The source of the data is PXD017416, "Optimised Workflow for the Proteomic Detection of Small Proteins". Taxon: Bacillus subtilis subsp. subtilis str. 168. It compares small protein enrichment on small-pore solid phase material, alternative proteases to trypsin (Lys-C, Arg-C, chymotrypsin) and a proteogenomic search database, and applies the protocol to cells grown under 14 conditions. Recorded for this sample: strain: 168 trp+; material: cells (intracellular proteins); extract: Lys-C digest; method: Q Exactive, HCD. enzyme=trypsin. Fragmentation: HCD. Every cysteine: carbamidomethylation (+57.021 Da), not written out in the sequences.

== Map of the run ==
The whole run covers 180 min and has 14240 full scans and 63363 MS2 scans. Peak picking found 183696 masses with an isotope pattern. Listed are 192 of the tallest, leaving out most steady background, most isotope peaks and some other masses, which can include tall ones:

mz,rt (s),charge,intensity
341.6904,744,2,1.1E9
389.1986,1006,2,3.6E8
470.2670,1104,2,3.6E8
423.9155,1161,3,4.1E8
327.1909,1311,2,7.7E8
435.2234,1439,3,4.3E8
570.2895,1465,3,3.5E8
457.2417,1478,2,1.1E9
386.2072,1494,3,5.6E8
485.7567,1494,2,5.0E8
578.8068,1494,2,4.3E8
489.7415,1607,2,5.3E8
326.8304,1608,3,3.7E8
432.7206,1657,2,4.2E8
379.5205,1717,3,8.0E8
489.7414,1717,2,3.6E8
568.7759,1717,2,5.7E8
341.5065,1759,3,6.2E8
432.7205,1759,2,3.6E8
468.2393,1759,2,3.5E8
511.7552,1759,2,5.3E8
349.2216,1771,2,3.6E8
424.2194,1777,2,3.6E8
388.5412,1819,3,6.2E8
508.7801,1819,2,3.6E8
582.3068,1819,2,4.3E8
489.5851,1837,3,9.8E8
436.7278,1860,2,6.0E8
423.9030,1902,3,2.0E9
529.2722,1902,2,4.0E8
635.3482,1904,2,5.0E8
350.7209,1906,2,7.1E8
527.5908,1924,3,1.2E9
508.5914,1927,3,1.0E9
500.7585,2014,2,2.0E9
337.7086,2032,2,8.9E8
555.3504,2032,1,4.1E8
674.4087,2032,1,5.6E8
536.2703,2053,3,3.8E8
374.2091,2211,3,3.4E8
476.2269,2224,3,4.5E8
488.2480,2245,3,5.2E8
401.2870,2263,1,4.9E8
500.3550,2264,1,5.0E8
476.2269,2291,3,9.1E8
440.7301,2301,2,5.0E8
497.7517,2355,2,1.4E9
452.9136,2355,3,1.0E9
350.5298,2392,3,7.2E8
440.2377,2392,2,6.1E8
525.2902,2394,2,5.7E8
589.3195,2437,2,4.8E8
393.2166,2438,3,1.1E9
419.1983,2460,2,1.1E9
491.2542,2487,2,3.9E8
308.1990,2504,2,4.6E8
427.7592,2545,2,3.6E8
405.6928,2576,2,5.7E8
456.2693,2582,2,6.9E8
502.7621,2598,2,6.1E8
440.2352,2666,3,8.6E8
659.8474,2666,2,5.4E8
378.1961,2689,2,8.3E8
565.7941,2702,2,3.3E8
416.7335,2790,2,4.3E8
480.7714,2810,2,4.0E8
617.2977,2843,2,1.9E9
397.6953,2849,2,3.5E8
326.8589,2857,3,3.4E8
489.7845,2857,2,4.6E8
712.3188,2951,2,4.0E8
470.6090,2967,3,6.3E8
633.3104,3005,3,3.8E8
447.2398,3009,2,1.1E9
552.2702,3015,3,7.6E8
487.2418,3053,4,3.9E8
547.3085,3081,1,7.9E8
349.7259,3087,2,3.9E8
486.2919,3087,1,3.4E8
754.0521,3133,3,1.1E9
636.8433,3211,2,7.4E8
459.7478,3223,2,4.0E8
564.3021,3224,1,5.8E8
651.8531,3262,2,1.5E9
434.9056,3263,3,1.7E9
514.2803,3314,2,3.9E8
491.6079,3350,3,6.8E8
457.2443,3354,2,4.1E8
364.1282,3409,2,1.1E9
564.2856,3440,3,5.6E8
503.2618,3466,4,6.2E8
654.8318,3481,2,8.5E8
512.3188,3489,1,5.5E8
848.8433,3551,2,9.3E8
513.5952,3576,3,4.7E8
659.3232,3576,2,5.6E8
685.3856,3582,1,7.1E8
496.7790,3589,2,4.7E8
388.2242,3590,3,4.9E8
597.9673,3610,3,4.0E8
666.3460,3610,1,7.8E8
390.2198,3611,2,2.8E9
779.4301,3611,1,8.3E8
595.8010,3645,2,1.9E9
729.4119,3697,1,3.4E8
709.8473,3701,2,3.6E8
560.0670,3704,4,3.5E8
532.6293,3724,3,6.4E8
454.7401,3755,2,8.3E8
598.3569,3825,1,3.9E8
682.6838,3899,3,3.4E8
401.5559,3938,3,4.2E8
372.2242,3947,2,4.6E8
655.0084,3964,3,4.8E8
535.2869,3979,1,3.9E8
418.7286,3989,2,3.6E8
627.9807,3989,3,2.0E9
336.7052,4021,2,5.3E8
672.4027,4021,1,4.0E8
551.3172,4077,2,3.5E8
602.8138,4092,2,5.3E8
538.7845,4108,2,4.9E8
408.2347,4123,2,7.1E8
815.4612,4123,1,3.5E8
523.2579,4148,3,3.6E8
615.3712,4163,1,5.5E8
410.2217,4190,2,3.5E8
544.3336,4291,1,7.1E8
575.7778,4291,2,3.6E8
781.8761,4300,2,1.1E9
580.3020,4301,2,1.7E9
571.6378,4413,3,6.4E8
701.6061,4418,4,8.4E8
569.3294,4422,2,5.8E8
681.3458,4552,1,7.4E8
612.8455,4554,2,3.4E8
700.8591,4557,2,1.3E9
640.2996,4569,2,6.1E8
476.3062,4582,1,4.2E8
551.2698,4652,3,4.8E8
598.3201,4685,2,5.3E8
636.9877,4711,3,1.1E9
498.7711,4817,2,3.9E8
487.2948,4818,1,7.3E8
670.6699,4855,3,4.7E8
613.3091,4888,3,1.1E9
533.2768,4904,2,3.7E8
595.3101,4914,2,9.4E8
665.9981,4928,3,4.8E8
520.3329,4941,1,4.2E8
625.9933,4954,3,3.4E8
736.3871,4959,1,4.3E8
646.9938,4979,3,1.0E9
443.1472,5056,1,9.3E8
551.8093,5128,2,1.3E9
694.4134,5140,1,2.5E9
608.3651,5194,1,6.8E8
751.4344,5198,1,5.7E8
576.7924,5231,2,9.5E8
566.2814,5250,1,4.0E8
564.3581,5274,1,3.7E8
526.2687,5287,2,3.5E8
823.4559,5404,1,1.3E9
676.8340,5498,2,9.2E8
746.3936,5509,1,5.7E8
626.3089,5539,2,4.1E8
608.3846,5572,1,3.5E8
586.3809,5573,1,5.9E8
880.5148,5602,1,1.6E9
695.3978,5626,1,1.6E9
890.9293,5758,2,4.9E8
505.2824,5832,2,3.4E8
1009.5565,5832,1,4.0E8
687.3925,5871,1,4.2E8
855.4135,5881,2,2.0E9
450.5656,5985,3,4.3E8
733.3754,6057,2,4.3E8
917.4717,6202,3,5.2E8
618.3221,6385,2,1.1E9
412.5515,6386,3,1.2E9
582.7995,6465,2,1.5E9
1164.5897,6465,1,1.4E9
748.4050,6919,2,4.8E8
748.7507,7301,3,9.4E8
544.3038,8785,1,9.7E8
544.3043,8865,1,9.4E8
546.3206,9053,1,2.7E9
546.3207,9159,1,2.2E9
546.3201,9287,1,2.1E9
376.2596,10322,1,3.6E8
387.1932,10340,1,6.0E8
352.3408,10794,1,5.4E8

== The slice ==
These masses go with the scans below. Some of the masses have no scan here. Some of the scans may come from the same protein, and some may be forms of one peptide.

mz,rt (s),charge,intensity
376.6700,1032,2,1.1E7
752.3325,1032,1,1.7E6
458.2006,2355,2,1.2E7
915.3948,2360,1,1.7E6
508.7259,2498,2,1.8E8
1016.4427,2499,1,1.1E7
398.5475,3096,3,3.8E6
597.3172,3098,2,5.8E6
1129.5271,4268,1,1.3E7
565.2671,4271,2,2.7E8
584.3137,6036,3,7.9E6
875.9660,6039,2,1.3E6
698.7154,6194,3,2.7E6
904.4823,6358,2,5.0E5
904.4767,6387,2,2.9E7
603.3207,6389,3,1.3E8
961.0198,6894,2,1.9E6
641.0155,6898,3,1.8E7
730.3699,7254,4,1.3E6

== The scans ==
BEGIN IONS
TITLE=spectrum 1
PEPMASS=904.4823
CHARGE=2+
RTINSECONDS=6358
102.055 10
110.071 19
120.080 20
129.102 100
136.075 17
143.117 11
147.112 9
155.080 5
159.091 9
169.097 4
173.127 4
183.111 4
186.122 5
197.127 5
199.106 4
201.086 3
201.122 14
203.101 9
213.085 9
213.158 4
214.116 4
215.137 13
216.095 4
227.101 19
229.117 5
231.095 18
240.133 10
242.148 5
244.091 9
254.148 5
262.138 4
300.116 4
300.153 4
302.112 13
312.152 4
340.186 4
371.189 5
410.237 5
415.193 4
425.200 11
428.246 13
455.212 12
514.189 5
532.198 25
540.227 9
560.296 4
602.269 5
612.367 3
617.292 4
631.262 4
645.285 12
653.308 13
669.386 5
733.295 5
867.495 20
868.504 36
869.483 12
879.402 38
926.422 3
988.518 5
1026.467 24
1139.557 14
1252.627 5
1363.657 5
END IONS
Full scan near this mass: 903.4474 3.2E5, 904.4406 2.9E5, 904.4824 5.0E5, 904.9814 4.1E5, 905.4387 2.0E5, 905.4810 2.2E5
Best candidate: GIKEQLIFPEIDYDK - probable
Source protein: Large ribosomal subunit protein uL5 (rplE, P12877)
Marked peaks: {"147.11": "y1", "262.14": "y2", "425.20": "y3", "540.23": "y4", "653.31": "y5", "879.40": "y7", "1026.47": "y8", "1139.56": "y9", "1252.63": "y10", "428.25": "b4", "669.39": "b6", "129.10": "y1-H2O", "1363.66": "y11-NH3", "410.24": "b4-H2O", "143.12": "a2", "340.19": "int(PEI)", "371.19": "int(EQL)", "455.21": "int(PEID)", "733.30": "int(PEIDYD)", "102.06": "imm E", "120.08": "imm F", "136.08": "imm Y"}

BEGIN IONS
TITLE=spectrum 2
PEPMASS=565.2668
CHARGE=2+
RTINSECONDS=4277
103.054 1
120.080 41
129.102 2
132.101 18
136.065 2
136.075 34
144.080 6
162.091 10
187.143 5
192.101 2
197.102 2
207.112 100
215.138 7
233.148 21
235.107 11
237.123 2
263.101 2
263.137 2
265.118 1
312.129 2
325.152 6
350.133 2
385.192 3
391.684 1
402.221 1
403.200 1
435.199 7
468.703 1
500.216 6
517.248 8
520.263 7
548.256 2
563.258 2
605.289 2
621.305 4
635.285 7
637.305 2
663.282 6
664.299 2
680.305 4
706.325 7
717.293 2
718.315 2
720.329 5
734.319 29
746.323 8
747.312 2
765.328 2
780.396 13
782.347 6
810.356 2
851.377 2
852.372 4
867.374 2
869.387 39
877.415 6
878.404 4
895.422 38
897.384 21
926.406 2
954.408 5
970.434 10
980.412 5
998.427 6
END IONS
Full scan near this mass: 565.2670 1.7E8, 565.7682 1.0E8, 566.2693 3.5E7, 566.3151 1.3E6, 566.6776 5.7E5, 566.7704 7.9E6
Best candidate: SFDGRGNYTL - confident
Source protein: Large ribosomal subunit protein uL5 (rplE, P12877)
Marked peaks: {"132.10": "y1", "233.15": "y2", "780.40": "y7", "895.42": "y8", "235.11": "b2", "350.13": "b3", "563.26": "b5", "734.32": "b7", "897.38": "b8", "998.43": "b9", "215.14": "y2-H2O", "877.42": "y8-H2O", "878.40": "y8-NH3", "717.29": "b7-NH3", "980.41": "b9-H2O", "207.11": "a2", "706.33": "a7", "869.39": "a8", "970.43": "a9", "237.12": "int(YT-CO)", "263.10": "int(FD)", "265.12": "int(YT)", "385.19": "int(GRGN)", "120.08": "imm F", "136.08": "imm Y"}

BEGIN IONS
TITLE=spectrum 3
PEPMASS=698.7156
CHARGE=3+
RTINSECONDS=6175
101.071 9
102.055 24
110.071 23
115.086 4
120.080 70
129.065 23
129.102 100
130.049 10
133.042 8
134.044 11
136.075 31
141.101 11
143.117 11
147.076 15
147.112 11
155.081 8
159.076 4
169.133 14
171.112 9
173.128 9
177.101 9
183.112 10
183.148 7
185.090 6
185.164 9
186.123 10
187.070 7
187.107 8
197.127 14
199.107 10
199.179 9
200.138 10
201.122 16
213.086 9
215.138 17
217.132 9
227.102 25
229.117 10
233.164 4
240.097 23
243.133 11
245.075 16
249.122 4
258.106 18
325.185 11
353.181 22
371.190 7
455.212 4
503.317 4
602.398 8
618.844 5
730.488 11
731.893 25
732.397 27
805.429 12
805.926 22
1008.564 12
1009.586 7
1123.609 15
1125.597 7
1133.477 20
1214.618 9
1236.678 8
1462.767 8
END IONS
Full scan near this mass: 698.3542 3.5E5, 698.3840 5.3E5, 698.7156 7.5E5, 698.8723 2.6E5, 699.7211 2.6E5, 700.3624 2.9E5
Best candidate: EQLIFPEIDYDKVTKVR via the M+1 peak - confident
Source protein: Large ribosomal subunit protein uL5 (rplE, P12877)
Marked peaks: {"503.32": "y4", "602.40": "y5", "730.49": "y6", "1008.56": "y8", "1123.61": "y9", "1236.68": "y10", "618.84": "y10++", "1462.77": "y12", "731.89": "y12++", "805.43": "y13++", "258.11": "b2", "371.19": "b3", "240.10": "b2-H2O", "353.18": "b3-H2O", "102.06": "a1", "455.21": "int(PEID)", "101.07": "imm Q", "120.08": "imm F", "136.08": "imm Y", "732.40": "y12++ 13C", "805.93": "y13++ 13C"}

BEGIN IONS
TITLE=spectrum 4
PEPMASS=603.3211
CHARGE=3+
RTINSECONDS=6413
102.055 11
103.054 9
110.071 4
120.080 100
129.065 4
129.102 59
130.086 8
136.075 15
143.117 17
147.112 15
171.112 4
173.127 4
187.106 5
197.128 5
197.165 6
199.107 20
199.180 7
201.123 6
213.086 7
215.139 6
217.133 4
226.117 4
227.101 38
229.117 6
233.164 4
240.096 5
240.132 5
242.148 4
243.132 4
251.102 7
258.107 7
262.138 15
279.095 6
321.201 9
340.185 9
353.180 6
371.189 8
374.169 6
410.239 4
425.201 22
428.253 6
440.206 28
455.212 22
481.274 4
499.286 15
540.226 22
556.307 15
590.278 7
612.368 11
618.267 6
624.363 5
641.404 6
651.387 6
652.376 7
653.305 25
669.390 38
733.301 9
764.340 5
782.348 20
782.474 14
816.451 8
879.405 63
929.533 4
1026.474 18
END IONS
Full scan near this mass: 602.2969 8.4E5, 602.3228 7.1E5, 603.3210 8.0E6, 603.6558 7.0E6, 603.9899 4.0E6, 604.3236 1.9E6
The same neutral mass as scan 1, in a different charge state. The peaks in common include scan 1's b6, y1, y2, y3, y4, y5, y7 and y8.
Best candidate: GIKEQLIFPEIDYDK - confident
Source protein: Large ribosomal subunit protein uL5 (rplE, P12877)
Marked peaks: {"147.11": "y1", "262.14": "y2", "425.20": "y3", "540.23": "y4", "653.31": "y5", "782.35": "y6", "879.41": "y7", "440.21": "y7++", "1026.47": "y8", "171.11": "b2", "556.31": "b5", "669.39": "b6", "782.47": "b7", "929.53": "b8", "129.10": "y1-H2O", "130.09": "y1-NH3", "764.34": "y6-H2O", "410.24": "b4-H2O", "143.12": "a2", "199.11": "int(PE-CO)", "201.12": "int(ID-CO)", "215.14": "int(EI-CO)", "227.10": "int(PE)", "229.12": "int(ID)", "240.10": "int(EQ-H2O)", "242.15": "int(QL)", "243.13": "int(EI)", "251.10": "int(DY-CO)", "258.11": "int(EQ)", "279.10": "int(DY)", "340.19": "int(PEI)", "353.18": "int(EQL-H2O)", "371.19": "int(EQL)", "374.17": "int(FPE)", "455.21": "int(PEID)", "499.29": "int(IKEQ)", "733.30": "int(PEIDYD)", "102.06": "imm E", "120.08": "imm F", "136.08": "imm Y"}

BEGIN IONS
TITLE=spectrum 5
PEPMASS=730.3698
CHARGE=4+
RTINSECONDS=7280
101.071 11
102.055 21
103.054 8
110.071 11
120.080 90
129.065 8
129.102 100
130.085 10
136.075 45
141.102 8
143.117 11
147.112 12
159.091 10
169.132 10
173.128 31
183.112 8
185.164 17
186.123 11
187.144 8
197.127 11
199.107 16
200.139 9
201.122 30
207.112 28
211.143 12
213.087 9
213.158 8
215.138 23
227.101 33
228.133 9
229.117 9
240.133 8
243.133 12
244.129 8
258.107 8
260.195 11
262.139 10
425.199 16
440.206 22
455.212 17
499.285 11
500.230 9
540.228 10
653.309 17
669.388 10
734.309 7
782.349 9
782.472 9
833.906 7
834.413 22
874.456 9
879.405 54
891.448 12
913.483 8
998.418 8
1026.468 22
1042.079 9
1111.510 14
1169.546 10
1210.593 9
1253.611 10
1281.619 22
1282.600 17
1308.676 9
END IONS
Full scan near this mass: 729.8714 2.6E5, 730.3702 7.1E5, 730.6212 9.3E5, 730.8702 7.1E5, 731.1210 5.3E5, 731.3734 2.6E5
Against scan 1, this peptide measures about 1110.50 Da heavier. Shared peaks include that scan's y1, y2, y3, y4, y5, y7 and y8.
Best candidate: SFDGRGNYTLGIKEQLIFPEIDYDK - confident
Source protein: Large ribosomal subunit protein uL5 (rplE, P12877)
Marked peaks: {"147.11": "y1", "262.14": "y2", "425.20": "y3", "540.23": "y4", "653.31": "y5", "782.35": "y6", "879.41": "y7", "440.21": "y7++", "1026.47": "y8", "734.31": "b7", "998.42": "b9", "1111.51": "b10", "1281.62": "b12", "833.91": "b15++", "129.10": "y1-H2O", "130.09": "y1-NH3", "244.13": "y2-H2O", "207.11": "a2", "1253.61": "a12", "455.21": "int(PEID)", "499.29": "int(IKEQ)", "101.07": "imm Q", "102.06": "imm E", "120.08": "imm F", "136.08": "imm Y"}

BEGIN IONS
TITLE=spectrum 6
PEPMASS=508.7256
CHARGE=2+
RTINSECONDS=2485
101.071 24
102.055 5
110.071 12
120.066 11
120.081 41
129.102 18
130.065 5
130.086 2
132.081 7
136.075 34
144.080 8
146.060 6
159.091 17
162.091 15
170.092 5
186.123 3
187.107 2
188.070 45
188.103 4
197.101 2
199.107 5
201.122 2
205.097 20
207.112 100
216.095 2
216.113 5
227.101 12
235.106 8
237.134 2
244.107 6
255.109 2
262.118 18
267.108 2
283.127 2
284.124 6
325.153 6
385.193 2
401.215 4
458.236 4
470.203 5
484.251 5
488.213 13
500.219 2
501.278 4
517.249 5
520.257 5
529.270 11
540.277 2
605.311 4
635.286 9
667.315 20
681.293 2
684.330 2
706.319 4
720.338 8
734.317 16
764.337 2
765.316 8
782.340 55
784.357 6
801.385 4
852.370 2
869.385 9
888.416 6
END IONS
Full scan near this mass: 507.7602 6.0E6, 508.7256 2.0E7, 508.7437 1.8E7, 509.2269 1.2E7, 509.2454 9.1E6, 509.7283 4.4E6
Against scan 2, the neutral mass is about 113.08 Da lighter. The peaks in common include scan 2's b2 and b7. Moved by the same mass: scan 2's y2 to 120.07 (y1 here), y7 to 667.32 (y6 here), y8 to 782.34 (y7 here).
Best candidate: SFDGRGNYT - probable
Source protein: Large ribosomal subunit protein uL5 (rplE, P12877)
Marked peaks: {"120.07": "y1", "283.13": "y2", "667.32": "y6", "782.34": "y7", "235.11": "b2", "734.32": "b7", "102.06": "y1-H2O", "325.15": "y6-H2O++", "764.34": "y7-H2O", "765.32": "y7-NH3", "207.11": "a2", "706.32": "a7", "385.19": "int(GRGN)", "120.08": "imm F", "136.08": "imm Y"}

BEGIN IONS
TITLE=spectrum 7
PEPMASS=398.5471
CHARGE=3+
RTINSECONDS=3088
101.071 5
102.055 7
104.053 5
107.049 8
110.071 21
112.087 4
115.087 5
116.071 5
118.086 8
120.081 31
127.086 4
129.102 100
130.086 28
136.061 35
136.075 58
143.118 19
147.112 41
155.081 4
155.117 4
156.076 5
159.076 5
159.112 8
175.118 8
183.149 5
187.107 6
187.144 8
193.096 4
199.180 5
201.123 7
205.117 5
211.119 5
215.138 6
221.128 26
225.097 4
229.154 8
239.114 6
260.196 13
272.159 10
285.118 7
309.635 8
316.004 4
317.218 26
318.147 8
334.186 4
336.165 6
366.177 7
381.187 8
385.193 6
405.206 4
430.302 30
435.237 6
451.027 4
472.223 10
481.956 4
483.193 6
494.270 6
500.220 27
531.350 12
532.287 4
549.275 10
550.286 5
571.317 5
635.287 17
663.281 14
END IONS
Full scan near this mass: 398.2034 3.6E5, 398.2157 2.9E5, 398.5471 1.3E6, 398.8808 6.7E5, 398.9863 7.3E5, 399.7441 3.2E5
Best candidate: DGRGNYTLGIK - confident
Source protein: Large ribosomal subunit protein uL5 (rplE, P12877)
Marked peaks: {"147.11": "y1", "260.20": "y2", "317.22": "y3", "159.11": "y3++", "430.30": "y4", "531.35": "y5", "500.22": "b5", "663.28": "b6", "129.10": "y1-H2O", "130.09": "y1-NH3", "156.08": "b3-H2O++", "483.19": "b5-NH3", "472.22": "a5", "635.29": "a6", "272.16": "int(TLG)", "385.19": "int(GRGN)", "112.09": "imm R-NH3", "136.08": "imm Y"}

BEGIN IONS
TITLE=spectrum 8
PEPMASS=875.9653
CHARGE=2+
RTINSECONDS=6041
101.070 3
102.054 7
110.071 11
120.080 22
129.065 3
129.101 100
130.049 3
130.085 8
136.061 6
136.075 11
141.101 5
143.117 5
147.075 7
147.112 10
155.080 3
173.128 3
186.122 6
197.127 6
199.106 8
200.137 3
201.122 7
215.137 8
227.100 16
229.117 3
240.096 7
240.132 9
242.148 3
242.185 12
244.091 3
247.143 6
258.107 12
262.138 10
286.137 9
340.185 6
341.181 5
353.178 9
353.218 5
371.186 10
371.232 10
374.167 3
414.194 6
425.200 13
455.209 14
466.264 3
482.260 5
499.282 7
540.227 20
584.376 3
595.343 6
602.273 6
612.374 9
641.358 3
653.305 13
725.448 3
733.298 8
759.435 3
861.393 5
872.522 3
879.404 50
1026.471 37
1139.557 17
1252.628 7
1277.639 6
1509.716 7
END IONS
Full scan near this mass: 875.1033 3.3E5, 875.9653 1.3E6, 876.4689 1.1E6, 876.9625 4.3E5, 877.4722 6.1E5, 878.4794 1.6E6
Compared with scan 4, this peptide measures about 57.03 Da lighter. Recurring here: that scan's y1, y2, y3, y4, y5, y7 and y8. Shifted by that mass: scan 4's b5 to 499.28 (b4 here), b6 to 612.37 (b5 here), b7 to 725.45 (b6 here), b8 to 872.52 (b7 here).
Best candidate: IKEQLIFPEIDYDK - confident
Source protein: Large ribosomal subunit protein uL5 (rplE, P12877)
Marked peaks: {"147.11": "y1", "262.14": "y2", "425.20": "y3", "540.23": "y4", "653.31": "y5", "879.40": "y7", "1026.47": "y8", "1139.56": "y9", "1252.63": "y10", "242.19": "b2", "499.28": "b4", "612.37": "b5", "725.45": "b6", "872.52": "b7", "129.10": "y1-H2O", "130.09": "y1-NH3", "861.39": "y7-H2O", "353.22": "b3-H2O", "482.26": "b4-NH3", "595.34": "b5-NH3", "584.38": "a5", "199.11": "int(PE-CO)", "201.12": "int(ID-CO)", "227.10": "int(PE)", "229.12": "int(ID)", "240.10": "int(EQ-H2O)", "242.15": "int(QL)", "258.11": "int(EQ)", "340.19": "int(PEI)", "374.17": "int(FPE)", "455.21": "int(PEID)", "733.30": "int(PEIDYD)", "101.07": "imm Q", "102.05": "imm E", "120.08": "imm F", "136.08": "imm Y"}

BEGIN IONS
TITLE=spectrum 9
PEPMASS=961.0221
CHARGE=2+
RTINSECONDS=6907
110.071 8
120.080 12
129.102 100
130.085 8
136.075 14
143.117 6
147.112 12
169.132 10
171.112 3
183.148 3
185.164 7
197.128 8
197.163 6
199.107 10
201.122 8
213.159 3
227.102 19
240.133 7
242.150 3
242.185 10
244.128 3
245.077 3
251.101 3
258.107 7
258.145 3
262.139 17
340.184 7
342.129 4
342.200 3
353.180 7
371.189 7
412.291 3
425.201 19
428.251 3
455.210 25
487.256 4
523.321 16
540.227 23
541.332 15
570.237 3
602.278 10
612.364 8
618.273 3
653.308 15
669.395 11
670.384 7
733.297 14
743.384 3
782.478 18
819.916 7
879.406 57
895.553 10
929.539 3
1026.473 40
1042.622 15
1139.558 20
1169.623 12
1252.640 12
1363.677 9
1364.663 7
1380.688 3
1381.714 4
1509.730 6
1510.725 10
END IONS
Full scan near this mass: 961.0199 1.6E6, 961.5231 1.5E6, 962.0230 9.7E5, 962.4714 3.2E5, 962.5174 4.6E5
Against scan 1, this peptide measures about 113.08 Da heavier. Shared peaks include that scan's y2, y3, y4, y5, y7, y8, y9 and y10. Shifted by that mass: that scan's b4 to 541.33 (b5 here), b6 to 782.48 (b7 here).
Best candidate: LGIKEQLIFPEIDYDK - confident
Source protein: Large ribosomal subunit protein uL5 (rplE, P12877)
Marked peaks: {"147.11": "y1", "262.14": "y2", "425.20": "y3", "540.23": "y4", "653.31": "y5", "879.41": "y7", "1026.47": "y8", "1139.56": "y9", "1252.64": "y10", "1380.69": "y11", "1509.73": "y12", "171.11": "b2", "412.29": "b4", "541.33": "b5", "669.40": "b6", "782.48": "b7", "895.55": "b8", "1042.62": "b9", "129.10": "y1-H2O", "130.09": "y1-NH3", "244.13": "y2-H2O", "1363.68": "y11-NH3", "523.32": "b5-H2O", "143.12": "a2", "199.11": "int(PE-CO)", "227.10": "int(PE)", "240.13": "int(KE-H2O)", "242.15": "int(QL)", "242.19": "int(IK)", "258.11": "int(EQ)", "258.15": "int(KE)", "340.18": "int(PEI)", "353.18": "int(EQL-H2O)", "371.19": "int(EQL)", "428.25": "int(GIKE)", "455.21": "int(PEID)", "487.26": "int(IFPE)", "618.27": "int(PEIDY)", "733.30": "int(PEIDYD)", "120.08": "imm F", "136.08": "imm Y", "1510.73": "y12 13C"}

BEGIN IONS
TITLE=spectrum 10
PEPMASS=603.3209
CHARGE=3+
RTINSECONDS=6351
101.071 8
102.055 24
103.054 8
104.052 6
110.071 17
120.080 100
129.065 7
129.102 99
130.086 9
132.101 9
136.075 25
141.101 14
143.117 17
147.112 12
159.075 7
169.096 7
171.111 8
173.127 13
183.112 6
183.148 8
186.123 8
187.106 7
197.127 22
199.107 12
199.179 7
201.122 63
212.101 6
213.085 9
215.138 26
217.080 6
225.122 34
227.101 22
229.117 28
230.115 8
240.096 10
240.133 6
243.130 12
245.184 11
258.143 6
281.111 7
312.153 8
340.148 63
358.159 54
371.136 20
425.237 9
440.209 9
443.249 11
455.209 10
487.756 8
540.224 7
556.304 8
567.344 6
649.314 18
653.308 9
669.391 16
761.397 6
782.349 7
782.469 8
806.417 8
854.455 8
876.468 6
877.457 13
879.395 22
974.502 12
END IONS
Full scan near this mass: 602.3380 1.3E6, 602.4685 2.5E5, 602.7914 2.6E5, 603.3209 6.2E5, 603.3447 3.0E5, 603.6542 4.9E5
Same precursor as scan 4. Recurring here: scan 4's b6, b7, y1, y4, y5, y6, y7 and y7++.
Best candidate: GIKEQLIFPEIDYDK - confident
Source protein: Large ribosomal subunit protein uL5 (rplE, P12877)
Marked peaks: {"147.11": "y1", "540.22": "y4", "653.31": "y5", "782.35": "y6", "879.40": "y7", "440.21": "y7++", "171.11": "b2", "556.30": "b5", "669.39": "b6", "782.47": "b7", "129.10": "y1-H2O", "130.09": "y1-NH3", "141.10": "b3-H2O++", "143.12": "a2", "340.15": "int(EID-H2O)", "358.16": "int(EID)", "455.21": "int(PEID)", "101.07": "imm Q", "102.06": "imm E", "120.08": "imm F", "136.08": "imm Y"}

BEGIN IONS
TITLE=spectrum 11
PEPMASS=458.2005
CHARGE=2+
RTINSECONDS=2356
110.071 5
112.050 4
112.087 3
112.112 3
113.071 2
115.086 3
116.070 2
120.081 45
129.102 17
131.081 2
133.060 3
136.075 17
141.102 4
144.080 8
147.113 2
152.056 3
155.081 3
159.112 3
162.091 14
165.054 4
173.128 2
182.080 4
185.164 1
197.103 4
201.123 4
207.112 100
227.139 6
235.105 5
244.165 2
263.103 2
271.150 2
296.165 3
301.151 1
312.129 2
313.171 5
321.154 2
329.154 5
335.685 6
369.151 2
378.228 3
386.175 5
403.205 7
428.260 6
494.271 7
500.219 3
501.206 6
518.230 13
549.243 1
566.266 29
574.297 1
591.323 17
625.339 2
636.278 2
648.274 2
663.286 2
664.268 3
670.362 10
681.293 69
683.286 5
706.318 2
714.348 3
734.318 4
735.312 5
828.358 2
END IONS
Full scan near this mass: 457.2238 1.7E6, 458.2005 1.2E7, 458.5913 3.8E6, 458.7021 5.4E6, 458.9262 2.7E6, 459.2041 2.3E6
Against scan 6, the neutral mass is about 101.05 Da lighter. Shared peaks include scan 6's b2 and b7. Shifted by that mass: scan 6's y2 to 182.08 (y1 here), y6 to 566.27 (y5 here), y7 to 681.29 (y6 here).
Best candidate: SFDGRGNY - probable
Source protein: Large ribosomal subunit protein uL5 (rplE, P12877)
Marked peaks: {"182.08": "y1", "566.27": "y5", "681.29": "y6", "828.36": "y7", "235.11": "b2", "734.32": "b7", "549.24": "y5-NH3", "663.29": "y6-H2O", "664.27": "y6-NH3", "207.11": "a2", "263.10": "int(FD)", "271.15": "int(GRG)", "329.15": "int(DGR)", "386.18": "int(DGRG)", "112.09": "imm R-NH3", "120.08": "imm F", "136.08": "imm Y"}

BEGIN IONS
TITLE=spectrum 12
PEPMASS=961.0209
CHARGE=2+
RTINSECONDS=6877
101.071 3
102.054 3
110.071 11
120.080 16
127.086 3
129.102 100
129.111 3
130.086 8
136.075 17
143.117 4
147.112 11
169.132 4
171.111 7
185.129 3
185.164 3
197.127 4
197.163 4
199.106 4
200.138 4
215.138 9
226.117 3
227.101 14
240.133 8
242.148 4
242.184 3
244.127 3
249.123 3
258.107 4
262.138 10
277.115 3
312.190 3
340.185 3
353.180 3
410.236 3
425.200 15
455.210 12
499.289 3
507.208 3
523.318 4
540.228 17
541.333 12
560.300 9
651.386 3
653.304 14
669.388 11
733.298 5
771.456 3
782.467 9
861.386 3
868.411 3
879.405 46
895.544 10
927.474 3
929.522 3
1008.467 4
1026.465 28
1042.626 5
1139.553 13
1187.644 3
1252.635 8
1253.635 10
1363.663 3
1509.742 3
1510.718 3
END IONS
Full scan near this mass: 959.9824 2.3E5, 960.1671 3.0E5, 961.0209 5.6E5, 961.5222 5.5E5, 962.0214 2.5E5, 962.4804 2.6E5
Same precursor as scan 9. Shared peaks include scan 9's y3, y4, y5, y7, y8, y9, y10 and y12.
Best candidate: LGIKEQLIFPEIDYDK - confident
Source protein: Large ribosomal subunit protein uL5 (rplE, P12877)
Marked peaks: {"147.11": "y1", "262.14": "y2", "425.20": "y3", "540.23": "y4", "653.30": "y5", "879.41": "y7", "1026.47": "y8", "1139.55": "y9", "1252.64": "y10", "1509.74": "y12", "171.11": "b2", "541.33": "b5", "669.39": "b6", "782.47": "b7", "895.54": "b8", "1042.63": "b9", "129.10": "y1-H2O", "130.09": "y1-NH3", "244.13": "y2-H2O", "861.39": "y7-H2O", "1008.47": "y8-H2O", "1363.66": "y11-NH3", "523.32": "b5-H2O", "651.39": "b6-H2O", "143.12": "a2", "199.11": "int(PE-CO)", "227.10": "int(PE)", "242.15": "int(QL)", "242.18": "int(IK)", "258.11": "int(EQ)", "340.19": "int(PEI)", "455.21": "int(PEID)", "507.21": "int(IDYD)", "733.30": "int(PEIDYD)", "101.07": "imm Q", "102.05": "imm E", "120.08": "imm F", "136.08": "imm Y", "1253.64": "y10 13C"}

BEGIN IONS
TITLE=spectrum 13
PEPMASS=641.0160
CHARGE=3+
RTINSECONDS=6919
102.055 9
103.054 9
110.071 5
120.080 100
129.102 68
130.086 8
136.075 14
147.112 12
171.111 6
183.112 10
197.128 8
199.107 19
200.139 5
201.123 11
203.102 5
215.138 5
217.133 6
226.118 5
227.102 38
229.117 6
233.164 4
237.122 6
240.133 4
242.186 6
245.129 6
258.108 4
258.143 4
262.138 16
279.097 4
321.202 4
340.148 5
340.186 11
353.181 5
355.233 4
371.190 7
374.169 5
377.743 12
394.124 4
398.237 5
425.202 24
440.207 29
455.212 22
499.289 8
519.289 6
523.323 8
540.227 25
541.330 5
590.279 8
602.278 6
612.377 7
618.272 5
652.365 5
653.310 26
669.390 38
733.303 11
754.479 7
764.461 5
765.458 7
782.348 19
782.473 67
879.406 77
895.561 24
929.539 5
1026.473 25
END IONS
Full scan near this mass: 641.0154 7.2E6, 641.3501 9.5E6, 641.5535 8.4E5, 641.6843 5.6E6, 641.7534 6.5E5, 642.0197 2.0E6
The same neutral mass as scan 12, at another charge. Recurring here: that scan's b8, y1, y2, y3, y4, y5, y7 and y8.
Best candidate: LGIKEQLIFPEIDYDK - confident
Source protein: Large ribosomal subunit protein uL5 (rplE, P12877)
Marked peaks: {"147.11": "y1", "262.14": "y2", "425.20": "y3", "540.23": "y4", "653.31": "y5", "782.35": "y6", "879.41": "y7", "440.21": "y7++", "1026.47": "y8", "171.11": "b2", "541.33": "b5", "669.39": "b6", "782.47": "b7", "895.56": "b8", "129.10": "y1-H2O", "130.09": "y1-NH3", "523.32": "b5-H2O", "652.37": "b6-NH3", "764.46": "b7-H2O", "754.48": "a7", "199.11": "int(PE-CO)", "201.12": "int(ID-CO)", "217.13": "int(FP-CO)", "227.10": "int(PE)", "229.12": "int(ID)", "240.13": "int(KE-H2O)", "242.19": "int(IK)", "245.13": "int(FP)", "258.11": "int(EQ)", "258.14": "int(KE)", "279.10": "int(DY)", "340.19": "int(PEI)", "353.18": "int(EQL-H2O)", "355.23": "int(QLI)", "371.19": "int(EQL)", "374.17": "int(FPE)", "394.12": "int(DYD)", "455.21": "int(PEID)", "618.27": "int(PEIDY)", "733.30": "int(PEIDYD)", "102.06": "imm E", "120.08": "imm F", "136.08": "imm Y"}

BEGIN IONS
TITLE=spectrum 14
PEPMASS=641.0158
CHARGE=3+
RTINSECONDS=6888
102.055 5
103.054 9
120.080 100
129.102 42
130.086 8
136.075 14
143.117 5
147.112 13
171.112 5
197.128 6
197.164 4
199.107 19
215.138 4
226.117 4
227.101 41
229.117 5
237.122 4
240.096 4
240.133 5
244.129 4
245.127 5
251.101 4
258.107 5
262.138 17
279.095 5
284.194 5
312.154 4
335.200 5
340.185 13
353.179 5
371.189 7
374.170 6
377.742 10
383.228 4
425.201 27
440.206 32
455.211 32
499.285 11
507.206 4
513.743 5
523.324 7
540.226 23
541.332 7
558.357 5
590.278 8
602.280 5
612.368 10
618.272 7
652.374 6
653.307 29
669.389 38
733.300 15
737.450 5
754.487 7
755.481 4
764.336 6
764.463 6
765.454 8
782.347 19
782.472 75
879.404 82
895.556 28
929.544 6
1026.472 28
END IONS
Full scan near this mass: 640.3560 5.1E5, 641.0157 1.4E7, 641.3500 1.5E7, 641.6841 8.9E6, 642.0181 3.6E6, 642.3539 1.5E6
Same precursor as scan 13. The peaks in common include scan 13's y2, y3, y4, y5, y6, y7, y7++ and y8.
Best candidate: LGIKEQLIFPEIDYDK - confident
Source protein: Large ribosomal subunit protein uL5 (rplE, P12877)
Marked peaks: {"147.11": "y1", "262.14": "y2", "425.20": "y3", "540.23": "y4", "653.31": "y5", "782.35": "y6", "879.40": "y7", "440.21": "y7++", "1026.47": "y8", "513.74": "y8++", "171.11": "b2", "284.19": "b3", "541.33": "b5", "669.39": "b6", "335.20": "b6++", "782.47": "b7", "895.56": "b8", "129.10": "y1-H2O", "130.09": "y1-NH3", "244.13": "y2-H2O", "764.34": "y6-H2O", "523.32": "b5-H2O", "764.46": "b7-H2O", "383.23": "b7-NH3++", "143.12": "a2", "199.11": "int(PE-CO)", "227.10": "int(PE)", "229.12": "int(ID)", "240.10": "int(EQ-H2O)", "245.13": "int(FP)", "251.10": "int(DY-CO)", "258.11": "int(EQ)", "279.10": "int(DY)", "340.19": "int(PEI)", "353.18": "int(EQL-H2O)", "371.19": "int(EQL)", "374.17": "int(FPE)", "455.21": "int(PEID)", "499.29": "int(IKEQ)", "507.21": "int(IDYD)", "618.27": "int(PEIDY)", "733.30": "int(PEIDYD)", "102.06": "imm E", "120.08": "imm F", "136.08": "imm Y"}

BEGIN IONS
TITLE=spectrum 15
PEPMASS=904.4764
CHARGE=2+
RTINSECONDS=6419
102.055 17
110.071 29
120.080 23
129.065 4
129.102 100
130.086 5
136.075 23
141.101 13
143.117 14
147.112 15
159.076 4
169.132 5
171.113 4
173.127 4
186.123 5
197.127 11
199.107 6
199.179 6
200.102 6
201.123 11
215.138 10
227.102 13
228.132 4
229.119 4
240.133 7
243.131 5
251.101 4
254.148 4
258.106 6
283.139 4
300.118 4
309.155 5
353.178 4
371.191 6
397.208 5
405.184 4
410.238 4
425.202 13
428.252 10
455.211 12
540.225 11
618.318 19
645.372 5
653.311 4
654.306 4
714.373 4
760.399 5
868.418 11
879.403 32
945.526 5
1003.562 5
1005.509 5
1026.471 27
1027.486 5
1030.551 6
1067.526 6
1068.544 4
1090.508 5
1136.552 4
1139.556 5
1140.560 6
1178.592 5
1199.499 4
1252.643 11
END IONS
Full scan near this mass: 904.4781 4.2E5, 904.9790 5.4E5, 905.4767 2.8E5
The same neutral mass as scan 10, at another charge. The peaks in common include scan 10's b2, y1, y4, y5 and y7.
Best candidate: GIKEQLIFPEIDYDK - confident
Source protein: Large ribosomal subunit protein uL5 (rplE, P12877)
Marked peaks: {"147.11": "y1", "425.20": "y3", "540.23": "y4", "653.31": "y5", "879.40": "y7", "1026.47": "y8", "1139.56": "y9", "1252.64": "y10", "171.11": "b2", "428.25": "b4", "129.10": "y1-H2O", "130.09": "y1-NH3", "618.32": "y10-NH3++", "410.24": "b4-H2O", "143.12": "a2", "353.18": "int(EQL-H2O)", "371.19": "int(EQL)", "455.21": "int(PEID)", "102.06": "imm E", "120.08": "imm F", "136.08": "imm Y", "1140.56": "y9 13C"}

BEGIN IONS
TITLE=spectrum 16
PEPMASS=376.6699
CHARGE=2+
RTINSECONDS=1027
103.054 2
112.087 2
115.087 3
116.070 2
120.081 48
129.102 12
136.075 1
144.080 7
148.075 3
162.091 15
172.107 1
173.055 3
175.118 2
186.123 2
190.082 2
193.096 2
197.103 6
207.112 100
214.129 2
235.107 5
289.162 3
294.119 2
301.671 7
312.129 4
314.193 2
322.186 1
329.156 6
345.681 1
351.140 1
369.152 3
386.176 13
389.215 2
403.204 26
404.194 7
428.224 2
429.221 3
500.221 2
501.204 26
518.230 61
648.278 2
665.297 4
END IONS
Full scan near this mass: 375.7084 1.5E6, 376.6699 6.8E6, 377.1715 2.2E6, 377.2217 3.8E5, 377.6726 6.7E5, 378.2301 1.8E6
Compared with scan 11, the neutral mass is about 163.06 Da lighter. Shared peaks include that scan's b2. Shifted by that mass: that scan's y5 to 403.20 (y4 here), y6 to 518.23 (y5 here), y7 to 665.30 (y6 here).
Best candidate: SFDGRGN - confident
Source protein: Large ribosomal subunit protein uL5 (rplE, P12877)
Marked peaks: {"190.08": "y2", "403.20": "y4", "518.23": "y5", "665.30": "y6", "235.11": "b2", "173.06": "y2-NH3", "329.16": "y3-NH3", "386.18": "y4-NH3", "500.22": "y5-H2O", "501.20": "y5-NH3", "648.28": "y6-NH3", "207.11": "a2", "214.13": "int(GR)", "112.09": "imm R-NH3", "120.08": "imm F"}

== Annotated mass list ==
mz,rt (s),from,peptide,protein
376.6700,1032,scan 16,SFDGRGN,rplE
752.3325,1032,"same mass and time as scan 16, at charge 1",SFDGRGN,rplE
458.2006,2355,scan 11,SFDGRGNY,rplE
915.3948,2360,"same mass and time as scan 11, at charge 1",SFDGRGNY,rplE
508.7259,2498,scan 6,SFDGRGNYT,rplE
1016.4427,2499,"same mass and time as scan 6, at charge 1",SFDGRGNYT,rplE
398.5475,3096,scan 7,DGRGNYTLGIK,rplE
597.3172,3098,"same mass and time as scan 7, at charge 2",DGRGNYTLGIK,rplE
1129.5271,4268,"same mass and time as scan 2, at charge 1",SFDGRGNYTL,rplE
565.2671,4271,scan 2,SFDGRGNYTL,rplE
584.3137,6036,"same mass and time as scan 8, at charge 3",IKEQLIFPEIDYDK,rplE
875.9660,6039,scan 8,IKEQLIFPEIDYDK,rplE
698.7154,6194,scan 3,EQLIFPEIDYDKVTKVR via the M+1 peak,rplE
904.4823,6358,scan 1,GIKEQLIFPEIDYDK,rplE
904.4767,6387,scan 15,GIKEQLIFPEIDYDK,rplE
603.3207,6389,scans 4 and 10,GIKEQLIFPEIDYDK,rplE
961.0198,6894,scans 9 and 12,LGIKEQLIFPEIDYDK,rplE
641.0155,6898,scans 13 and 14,LGIKEQLIFPEIDYDK,rplE
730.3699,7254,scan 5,SFDGRGNYTLGIKEQLIFPEIDYDK,rplE

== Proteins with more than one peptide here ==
- Scans 1, 2, 3, 4, 5, 6, 7, 8, 9, 10, 11, 12, 13, 14, 15 and 16: 10 peptides of Large ribosomal subunit protein uL5 (rplE, P12877). These scans cover residues 121-150 of its 179 residues.